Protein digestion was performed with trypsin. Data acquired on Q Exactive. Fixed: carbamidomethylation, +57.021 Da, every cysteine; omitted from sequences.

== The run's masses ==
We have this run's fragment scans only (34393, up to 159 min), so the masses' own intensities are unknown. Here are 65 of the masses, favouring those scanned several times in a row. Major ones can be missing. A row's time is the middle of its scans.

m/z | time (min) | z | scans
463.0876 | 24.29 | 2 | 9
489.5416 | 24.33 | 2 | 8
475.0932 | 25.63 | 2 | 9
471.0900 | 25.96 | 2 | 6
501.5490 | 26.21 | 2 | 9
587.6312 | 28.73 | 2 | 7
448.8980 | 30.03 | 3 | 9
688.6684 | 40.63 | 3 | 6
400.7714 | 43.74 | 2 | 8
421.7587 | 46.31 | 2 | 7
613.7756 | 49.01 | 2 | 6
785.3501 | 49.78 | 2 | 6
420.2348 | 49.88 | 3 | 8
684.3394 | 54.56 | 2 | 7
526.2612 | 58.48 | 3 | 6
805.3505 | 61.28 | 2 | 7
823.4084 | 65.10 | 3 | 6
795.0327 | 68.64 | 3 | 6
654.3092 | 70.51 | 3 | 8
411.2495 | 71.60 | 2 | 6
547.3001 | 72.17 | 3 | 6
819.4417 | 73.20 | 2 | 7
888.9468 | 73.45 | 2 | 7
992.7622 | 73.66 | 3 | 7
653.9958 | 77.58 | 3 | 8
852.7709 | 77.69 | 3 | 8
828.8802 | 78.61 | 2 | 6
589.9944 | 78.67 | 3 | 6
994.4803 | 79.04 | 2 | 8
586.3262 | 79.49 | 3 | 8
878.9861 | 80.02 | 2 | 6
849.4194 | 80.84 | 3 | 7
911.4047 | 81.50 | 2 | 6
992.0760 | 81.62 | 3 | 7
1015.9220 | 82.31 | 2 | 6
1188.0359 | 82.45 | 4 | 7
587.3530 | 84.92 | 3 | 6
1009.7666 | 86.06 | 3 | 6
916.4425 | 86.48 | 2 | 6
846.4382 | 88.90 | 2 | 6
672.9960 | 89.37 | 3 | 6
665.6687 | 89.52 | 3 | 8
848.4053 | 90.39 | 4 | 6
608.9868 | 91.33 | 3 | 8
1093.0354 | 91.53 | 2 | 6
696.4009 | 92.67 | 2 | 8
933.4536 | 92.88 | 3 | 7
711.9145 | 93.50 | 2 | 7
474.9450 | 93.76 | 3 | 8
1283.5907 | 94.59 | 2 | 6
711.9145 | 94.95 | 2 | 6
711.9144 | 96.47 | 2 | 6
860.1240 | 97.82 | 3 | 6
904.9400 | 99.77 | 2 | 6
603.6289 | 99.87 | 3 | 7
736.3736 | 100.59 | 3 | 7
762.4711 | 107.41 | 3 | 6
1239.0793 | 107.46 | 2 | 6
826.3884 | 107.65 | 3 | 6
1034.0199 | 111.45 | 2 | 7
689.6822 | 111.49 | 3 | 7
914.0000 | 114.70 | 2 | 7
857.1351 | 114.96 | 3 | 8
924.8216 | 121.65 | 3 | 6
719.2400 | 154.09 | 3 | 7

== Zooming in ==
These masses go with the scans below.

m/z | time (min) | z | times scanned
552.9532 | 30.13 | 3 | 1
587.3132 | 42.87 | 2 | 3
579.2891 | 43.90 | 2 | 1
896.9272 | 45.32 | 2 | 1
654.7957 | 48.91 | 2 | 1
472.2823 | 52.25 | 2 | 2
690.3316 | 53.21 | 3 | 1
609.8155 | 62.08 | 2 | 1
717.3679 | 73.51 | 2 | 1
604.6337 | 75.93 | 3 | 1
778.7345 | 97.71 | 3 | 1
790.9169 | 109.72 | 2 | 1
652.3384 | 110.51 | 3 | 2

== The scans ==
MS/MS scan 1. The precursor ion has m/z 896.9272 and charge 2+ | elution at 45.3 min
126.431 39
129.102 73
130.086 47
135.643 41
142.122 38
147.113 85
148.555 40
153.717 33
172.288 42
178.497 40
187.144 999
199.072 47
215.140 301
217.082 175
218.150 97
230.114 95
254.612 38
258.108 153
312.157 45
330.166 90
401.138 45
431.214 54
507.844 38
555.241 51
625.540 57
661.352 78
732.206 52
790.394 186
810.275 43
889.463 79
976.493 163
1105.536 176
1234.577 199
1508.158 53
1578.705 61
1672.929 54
Interpreted peaks: 147.113 = y1 +K; 218.150 = y2 +A; 661.352 = y6; 790.394 = y7 +E; 889.463 = y8 +V; 976.493 = y9 +S; 1105.536 = y10 +E; 1234.577 = y11 +E; 1578.705 = y14 +N(deam)TQ; 215.140 = b2 +TI; 330.166 = b3 +N(deam); 431.214 = b4 +T; 129.102 = y1-H2O; 130.086 = y1-NH3; 312.157 = b3-H2O; 187.144 = a2; 199.072 = internal N(deam)T-H2O; 217.082 = internal N(deam)T; 230.114 = internal TQ; 258.108 = internal QE
Proposed peptide: TIN(deam)TQEESVEENTVAK (confidence 99%)

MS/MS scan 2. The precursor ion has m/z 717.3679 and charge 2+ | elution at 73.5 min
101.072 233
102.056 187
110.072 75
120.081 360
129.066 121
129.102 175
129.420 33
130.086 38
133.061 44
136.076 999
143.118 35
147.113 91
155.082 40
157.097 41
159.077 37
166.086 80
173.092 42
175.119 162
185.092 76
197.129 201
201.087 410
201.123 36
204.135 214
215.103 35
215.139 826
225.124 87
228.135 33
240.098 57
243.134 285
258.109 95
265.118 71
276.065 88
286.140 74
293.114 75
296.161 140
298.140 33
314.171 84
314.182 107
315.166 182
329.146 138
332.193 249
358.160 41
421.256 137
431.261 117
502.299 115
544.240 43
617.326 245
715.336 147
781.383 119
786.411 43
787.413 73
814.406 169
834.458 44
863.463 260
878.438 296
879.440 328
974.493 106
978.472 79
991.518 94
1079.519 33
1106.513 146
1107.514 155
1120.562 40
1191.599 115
Interpreted peaks: 147.113 = y1 +K; 204.135 = y2 +G; 332.193 = y3 +Q; 431.261 = y4 +V; 502.299 = y5 +A; 617.326 = y6 +D; 863.463 = y8 +FV; 991.518 = y9 +Q; 1120.562 = y10 +E; 1191.599 = y11 +A; 243.134 = b2 +EI; 314.171 = b3 +A; 129.102 = y1-H2O; 130.086 = y1-NH3; 314.182 = y3-H2O; 315.166 = y3-NH3; 974.493 = y9-NH3; 225.124 = b2-H2O; 296.161 = b3-H2O; 102.056 = a1; 215.139 = a2; 173.092 = internal AE-CO; 201.087 = internal AE; 215.103 = internal VD; 228.135 = internal VQ; 240.098 = internal EQ-H2O; 258.109 = internal EQ; 286.140 = internal VDA; 329.146 = internal AEQ; 101.072 = imm(Q); 120.081 = imm(F)
Proposed peptide: EIAEQFVDAVQGK (confidence 99%)

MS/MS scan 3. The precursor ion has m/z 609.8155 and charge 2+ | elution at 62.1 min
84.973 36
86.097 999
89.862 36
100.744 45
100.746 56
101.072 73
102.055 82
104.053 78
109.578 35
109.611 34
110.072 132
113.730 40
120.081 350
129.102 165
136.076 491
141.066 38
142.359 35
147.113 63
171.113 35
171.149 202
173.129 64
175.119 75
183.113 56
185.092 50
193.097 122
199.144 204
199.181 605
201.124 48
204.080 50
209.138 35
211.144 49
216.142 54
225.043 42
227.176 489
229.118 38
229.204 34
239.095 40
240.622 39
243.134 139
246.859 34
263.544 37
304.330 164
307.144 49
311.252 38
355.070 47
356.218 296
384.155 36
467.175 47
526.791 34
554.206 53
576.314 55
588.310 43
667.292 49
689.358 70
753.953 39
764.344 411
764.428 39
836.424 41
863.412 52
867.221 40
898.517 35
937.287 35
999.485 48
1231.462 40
Interpreted peaks: -
Proposed peptide: unknown

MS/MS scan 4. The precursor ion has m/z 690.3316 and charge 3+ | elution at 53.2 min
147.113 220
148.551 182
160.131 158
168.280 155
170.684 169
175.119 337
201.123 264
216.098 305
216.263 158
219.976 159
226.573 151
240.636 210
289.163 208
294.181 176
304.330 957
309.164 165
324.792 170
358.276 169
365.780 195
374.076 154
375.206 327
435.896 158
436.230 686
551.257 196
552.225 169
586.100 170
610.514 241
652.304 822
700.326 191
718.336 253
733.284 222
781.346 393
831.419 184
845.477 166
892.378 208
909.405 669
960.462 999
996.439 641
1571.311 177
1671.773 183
Interpreted peaks: 175.119 = y1 +R; 289.163 = y2 +N; 436.230 = y3 +F; 551.257 = y4 +D; 652.304 = y5 +T; 781.346 = y6 +E; 909.405 = y7 +Q; 996.439 = y8 +S; 718.336 = b7; 831.419 = b8 +L; 960.462 = b9 +E; 892.378 = y7-NH3; 700.326 = b7-H2O; 201.123 = internal SL; 216.098 = internal SQ
Proposed peptide: KGESQTSLEISQETDFNR (confidence 99%)

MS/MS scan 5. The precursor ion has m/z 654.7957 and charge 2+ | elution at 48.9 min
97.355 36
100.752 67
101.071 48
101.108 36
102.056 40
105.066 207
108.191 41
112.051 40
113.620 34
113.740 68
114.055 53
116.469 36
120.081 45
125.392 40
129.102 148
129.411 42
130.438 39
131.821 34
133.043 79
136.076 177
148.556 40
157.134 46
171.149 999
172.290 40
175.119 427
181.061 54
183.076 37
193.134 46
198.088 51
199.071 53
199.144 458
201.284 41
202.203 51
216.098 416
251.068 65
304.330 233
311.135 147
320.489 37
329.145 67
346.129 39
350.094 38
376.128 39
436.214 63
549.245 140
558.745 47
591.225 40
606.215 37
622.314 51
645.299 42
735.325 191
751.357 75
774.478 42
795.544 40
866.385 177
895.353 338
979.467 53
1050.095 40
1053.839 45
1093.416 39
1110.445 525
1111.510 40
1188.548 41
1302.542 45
Interpreted peaks: 175.119 = y1 +R; 549.245 = y4 +CVD; 735.325 = y5 +W; 895.353 = y6 +C; 1110.445 = y8 +SQ; 199.144 = b2 +VV; 1093.416 = y8-NH3; 171.149 = a2; 198.088 = internal SQ-H2O; 216.098 = internal SQ; 376.128 = internal SQC; 606.215 = internal CWCV; 101.071 = imm(Q); 133.043 = imm(C(cam))
Proposed peptide: VVSQCWCVDR (confidence 99%)

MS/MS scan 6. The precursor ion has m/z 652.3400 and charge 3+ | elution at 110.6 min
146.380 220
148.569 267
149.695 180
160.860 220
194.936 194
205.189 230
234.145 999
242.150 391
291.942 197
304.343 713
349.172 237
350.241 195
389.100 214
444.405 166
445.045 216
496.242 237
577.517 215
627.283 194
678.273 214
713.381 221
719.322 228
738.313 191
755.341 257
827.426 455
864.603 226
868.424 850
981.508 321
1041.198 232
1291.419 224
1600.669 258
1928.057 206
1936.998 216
Interpreted peaks: 234.145 = y2 +SK; 349.172 = y3 +D; 496.242 = y4 +F; 627.283 = y5 +M; 755.341 = y6 +Q; 868.424 = y7 +L; 981.508 = y8 +I; 713.381 = b6; 827.426 = b7 +N; 738.313 = y6-NH3; 242.150 = internal LQ
Proposed peptide: KLEDVQNFILQMFDSK (confidence 99%)

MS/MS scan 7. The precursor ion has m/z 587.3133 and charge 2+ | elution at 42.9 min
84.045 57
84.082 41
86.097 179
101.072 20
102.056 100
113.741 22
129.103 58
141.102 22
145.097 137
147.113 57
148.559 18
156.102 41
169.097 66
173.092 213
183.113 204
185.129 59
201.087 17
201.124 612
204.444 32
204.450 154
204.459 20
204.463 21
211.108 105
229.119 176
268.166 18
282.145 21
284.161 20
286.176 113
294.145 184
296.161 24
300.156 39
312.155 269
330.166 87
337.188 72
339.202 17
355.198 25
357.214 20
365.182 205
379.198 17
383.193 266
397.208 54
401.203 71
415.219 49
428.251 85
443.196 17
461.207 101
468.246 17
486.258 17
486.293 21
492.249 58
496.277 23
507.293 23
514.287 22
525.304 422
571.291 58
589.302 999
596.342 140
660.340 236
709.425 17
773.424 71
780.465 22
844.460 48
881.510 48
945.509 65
Interpreted peaks: 147.113 = y1 +K; 294.145 = y2 +M(ox); 492.249 = y4 +PT; 589.302 = y5 +P; 660.340 = y6 +A; 773.424 = y7 +L; 844.460 = y8 +A; 945.509 = y9 +T; 229.119 = b2 +EV; 330.166 = b3 +T; 401.203 = b4 +A; 514.287 = b5 +L; 129.103 = y1-H2O; 428.251 = y4-CH4SO; 525.304 = y5-CH4SO; 571.291 = y5-H2O; 596.342 = y6-CH4SO; 709.425 = y7-CH4SO; 780.465 = y8-CH4SO; 881.510 = y9-CH4SO; 211.108 = b2-H2O; 312.155 = b3-H2O; 383.193 = b4-H2O; 496.277 = b5-H2O; 102.056 = a1; 201.124 = a2; 486.293 = a5; 141.102 = internal AP-CO; 145.097 = internal TA-CO; 169.097 = internal AP; 173.092 = internal TA; 185.129 = internal AL; 268.166 = internal TAL-H2O; 286.176 = internal TAL; 296.161 = internal PPT; 357.214 = internal TALA; 443.196 = internal PPTM(ox); 84.045 = imm(E-H2O); 84.082 = imm(K-NH3); 86.097 = imm(L/I)
Proposed peptide: EVTALAPPTM(ox)K (confidence 99%)

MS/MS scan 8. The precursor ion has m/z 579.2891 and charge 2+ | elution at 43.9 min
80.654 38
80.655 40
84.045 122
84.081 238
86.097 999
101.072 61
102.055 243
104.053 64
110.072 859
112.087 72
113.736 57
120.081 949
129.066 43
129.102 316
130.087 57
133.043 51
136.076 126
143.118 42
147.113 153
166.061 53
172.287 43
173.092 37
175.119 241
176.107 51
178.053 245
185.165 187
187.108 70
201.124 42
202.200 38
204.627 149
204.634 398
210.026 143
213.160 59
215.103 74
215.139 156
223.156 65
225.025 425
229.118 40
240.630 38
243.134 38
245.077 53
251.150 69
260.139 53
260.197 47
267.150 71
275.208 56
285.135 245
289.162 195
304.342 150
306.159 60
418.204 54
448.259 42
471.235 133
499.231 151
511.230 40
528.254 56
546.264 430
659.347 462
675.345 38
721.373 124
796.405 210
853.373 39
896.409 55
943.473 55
Interpreted peaks: 175.119 = y1 +R; 289.162 = y2 +N; 418.204 = y3 +E; 546.264 = y4 +Q; 659.347 = y5 +I; 796.405 = y6 +H; 943.473 = y7 +F; 215.103 = b2 +VD; 499.231 = b4 +FH; 528.254 = y4-H2O; 187.108 = a2; 471.235 = a4; 223.156 = internal HI-CO; 251.150 = internal HI; 285.135 = internal FH; 84.045 = imm(E-H2O); 86.097 = imm(L/I); 101.072 = imm(Q); 102.055 = imm(E); 110.072 = imm(H); 112.087 = imm(R-NH3); 120.081 = imm(F)
Proposed peptide: VDFHIQENR (confidence 99%)

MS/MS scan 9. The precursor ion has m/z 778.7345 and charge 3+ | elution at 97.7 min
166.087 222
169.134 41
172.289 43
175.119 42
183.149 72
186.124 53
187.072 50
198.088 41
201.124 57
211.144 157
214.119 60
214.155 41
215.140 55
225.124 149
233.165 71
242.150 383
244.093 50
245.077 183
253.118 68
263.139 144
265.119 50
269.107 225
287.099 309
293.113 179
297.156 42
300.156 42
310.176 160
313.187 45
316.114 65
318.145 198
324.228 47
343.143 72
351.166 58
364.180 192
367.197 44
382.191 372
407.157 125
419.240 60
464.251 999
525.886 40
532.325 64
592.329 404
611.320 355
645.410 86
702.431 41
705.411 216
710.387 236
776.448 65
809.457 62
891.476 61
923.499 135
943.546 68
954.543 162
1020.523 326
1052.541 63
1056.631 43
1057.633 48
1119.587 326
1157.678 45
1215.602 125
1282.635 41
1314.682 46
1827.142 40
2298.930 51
Interpreted peaks: 310.176 = y2 +YK; 367.197 = y3 +G; 464.251 = y4 +P; 611.320 = y5 +F; 710.387 = y6 +V; 809.457 = y7 +V; 923.499 = y8 +N; 1052.541 = y9 +E; 1215.602 = y10 +Y; 1314.682 = y11 +V; 313.187 = internal NVV; 316.114 = internal ADE; 318.145 = internal PGY; 407.157 = internal YEN
Proposed peptide: YMIPVVADEVYENVVFPGYK selected as M+2 (confidence 90%)

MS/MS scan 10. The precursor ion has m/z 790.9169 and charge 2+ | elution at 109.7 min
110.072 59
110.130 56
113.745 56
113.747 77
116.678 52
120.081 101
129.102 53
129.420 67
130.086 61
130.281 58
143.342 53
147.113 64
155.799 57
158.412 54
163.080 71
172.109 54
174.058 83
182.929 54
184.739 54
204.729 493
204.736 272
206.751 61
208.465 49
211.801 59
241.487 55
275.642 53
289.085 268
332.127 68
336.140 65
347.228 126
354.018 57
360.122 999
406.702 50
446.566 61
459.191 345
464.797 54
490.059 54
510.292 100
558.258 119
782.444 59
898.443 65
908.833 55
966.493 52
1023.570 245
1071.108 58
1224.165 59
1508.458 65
Interpreted peaks: 147.113 = y1 +K; 347.228 = y3 +TV; 510.292 = y4 +Y; 1023.570 = y9; 174.058 = b1 +(ac)-M; 289.085 = b2 +D; 360.122 = b3 +A; 459.191 = b4 +V; 558.258 = b5 +V; 129.102 = y1-H2O; 130.086 = y1-NH3; 332.127 = a3
Proposed peptide: (ac)-MDAVVLEASLYTVK (confidence 99%)

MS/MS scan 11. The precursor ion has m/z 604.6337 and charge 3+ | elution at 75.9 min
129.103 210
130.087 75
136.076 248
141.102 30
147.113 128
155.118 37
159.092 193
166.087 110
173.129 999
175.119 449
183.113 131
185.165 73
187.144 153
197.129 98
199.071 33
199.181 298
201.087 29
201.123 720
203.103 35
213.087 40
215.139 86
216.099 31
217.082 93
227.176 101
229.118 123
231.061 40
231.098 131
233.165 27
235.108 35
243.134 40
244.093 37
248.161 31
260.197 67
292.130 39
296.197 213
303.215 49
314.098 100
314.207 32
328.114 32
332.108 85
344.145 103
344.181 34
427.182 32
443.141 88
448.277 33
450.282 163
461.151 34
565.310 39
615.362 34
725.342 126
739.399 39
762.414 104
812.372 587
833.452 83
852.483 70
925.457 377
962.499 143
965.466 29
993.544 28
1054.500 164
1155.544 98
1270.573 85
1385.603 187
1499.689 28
Interpreted peaks: 175.119 = y1 +R; 303.215 = y2 +K; 450.282 = y3 +F; 565.310 = y4 +D; 725.342 = y5 +C; 812.372 = y6 +S; 925.457 = y7 +L; 1054.500 = y8 +E; 1155.544 = y9 +T; 1270.573 = y10 +D; 1385.603 = y11 +D; 201.123 = b2 +IS; 314.207 = b3 +L; 183.113 = b2-H2O; 296.197 = b3-H2O; 173.129 = a2; 199.071 = internal DT-H2O; 199.181 = internal LL-CO; 203.103 = internal TE-CO; 213.087 = internal TE-H2O; 215.139 = internal EL-CO; 217.082 = internal DT; 227.176 = internal LL; 229.118 = internal LD; 231.061 = internal DD; 231.098 = internal TE; 243.134 = internal EL; 314.098 = internal DDT-H2O; 332.108 = internal DDT; 344.145 = internal LDD; 344.181 = internal TEL; 461.151 = internal DDTE
Proposed peptide: ISLLDDTELSCDFKR (confidence 99%)
Looks chimeric with: RLYVTEAELYQSLTK/3 at m/z 605.33, with 147.113 = y1; 248.161 = y2; 448.277 = y4; 739.399 = y6; 762.414 = b6; 833.452 = b7; 852.483 = y7; 962.499 = b8

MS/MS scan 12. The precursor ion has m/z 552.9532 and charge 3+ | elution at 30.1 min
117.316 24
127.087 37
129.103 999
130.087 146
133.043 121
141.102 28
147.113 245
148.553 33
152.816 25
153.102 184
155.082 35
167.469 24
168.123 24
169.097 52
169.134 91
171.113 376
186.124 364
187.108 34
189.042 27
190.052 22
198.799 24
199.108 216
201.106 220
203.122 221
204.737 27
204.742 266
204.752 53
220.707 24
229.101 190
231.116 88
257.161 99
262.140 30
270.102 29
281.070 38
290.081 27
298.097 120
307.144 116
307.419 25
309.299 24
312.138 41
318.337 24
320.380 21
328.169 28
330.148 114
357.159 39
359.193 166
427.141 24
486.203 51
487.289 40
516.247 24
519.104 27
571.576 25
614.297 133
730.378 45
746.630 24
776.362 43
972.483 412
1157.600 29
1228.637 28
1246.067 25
Interpreted peaks: 147.113 = y1 +K; 262.140 = y2 +D; 359.193 = y3 +P; 487.289 = y4 +K; 776.362 = y6 +CE; 972.483 = y8 +PV; 1157.600 = y10 +GK; 1228.637 = y11 +A; 199.108 = b2 +TP; 330.148 = b3 +M; 129.103 = y1-H2O; 130.087 = y1-NH3; 312.138 = b3-H2O; 171.113 = a2; 257.161 = internal AGK; 328.169 = internal PMV; 357.159 = internal PVC; 486.203 = internal PVCE; 614.297 = internal PVCEK; 133.043 = imm(C(cam))
Proposed peptide: TPMVAGKPVCEKPDK (confidence 99%)

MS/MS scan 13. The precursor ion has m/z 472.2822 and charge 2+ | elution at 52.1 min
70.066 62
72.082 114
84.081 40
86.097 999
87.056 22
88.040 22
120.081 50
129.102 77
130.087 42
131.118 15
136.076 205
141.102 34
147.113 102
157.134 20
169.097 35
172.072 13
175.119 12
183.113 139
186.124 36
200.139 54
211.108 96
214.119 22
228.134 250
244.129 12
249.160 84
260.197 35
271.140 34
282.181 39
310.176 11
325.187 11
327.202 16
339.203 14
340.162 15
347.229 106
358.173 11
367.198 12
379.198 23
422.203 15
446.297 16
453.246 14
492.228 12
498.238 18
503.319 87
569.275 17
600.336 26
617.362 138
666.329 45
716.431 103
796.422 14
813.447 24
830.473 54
Interpreted peaks: 147.113 = y1 +K; 260.197 = y2 +L; 347.229 = y3 +S; 446.297 = y4 +V; 503.319 = y5 +G; 617.362 = y6 +N; 716.431 = y7 +V; 830.473 = y8 +N; 228.134 = b2 +LN; 327.202 = b3 +V; 129.102 = y1-H2O; 130.087 = y1-NH3; 600.336 = y6-NH3; 813.447 = y8-NH3; 211.108 = b2-NH3; 310.176 = b3-NH3; 200.139 = a2; 172.072 = internal NG; 186.124 = internal NV-CO; 214.119 = internal NV; 244.129 = internal GVS; 271.140 = internal VNG; 358.173 = internal NGVS; 72.082 = imm(V); 84.081 = imm(K-NH3); 86.097 = imm(L/I); 87.056 = imm(N)
Proposed peptide: LNVNGVSLK (confidence 99%)

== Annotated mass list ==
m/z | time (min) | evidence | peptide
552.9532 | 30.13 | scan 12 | TPMVAGKPVCEKPDK
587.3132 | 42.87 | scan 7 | EVTALAPPTM(ox)K
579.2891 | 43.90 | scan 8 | VDFHIQENR
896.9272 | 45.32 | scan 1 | TIN(deam)TQEESVEENTVAK
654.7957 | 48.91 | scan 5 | VVSQCWCVDR
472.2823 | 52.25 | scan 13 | LNVNGVSLK
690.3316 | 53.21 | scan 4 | KGESQTSLEISQETDFNR
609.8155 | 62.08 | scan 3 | unlabelled
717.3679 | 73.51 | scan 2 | EIAEQFVDAVQGK
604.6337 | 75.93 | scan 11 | ISLLDDTELSCDFKR
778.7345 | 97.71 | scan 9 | YMIPVVADEVYENVVFPGYK selected as M+2
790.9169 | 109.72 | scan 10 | (ac)-MDAVVLEASLYTVK
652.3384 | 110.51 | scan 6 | KLEDVQNFILQMFDSK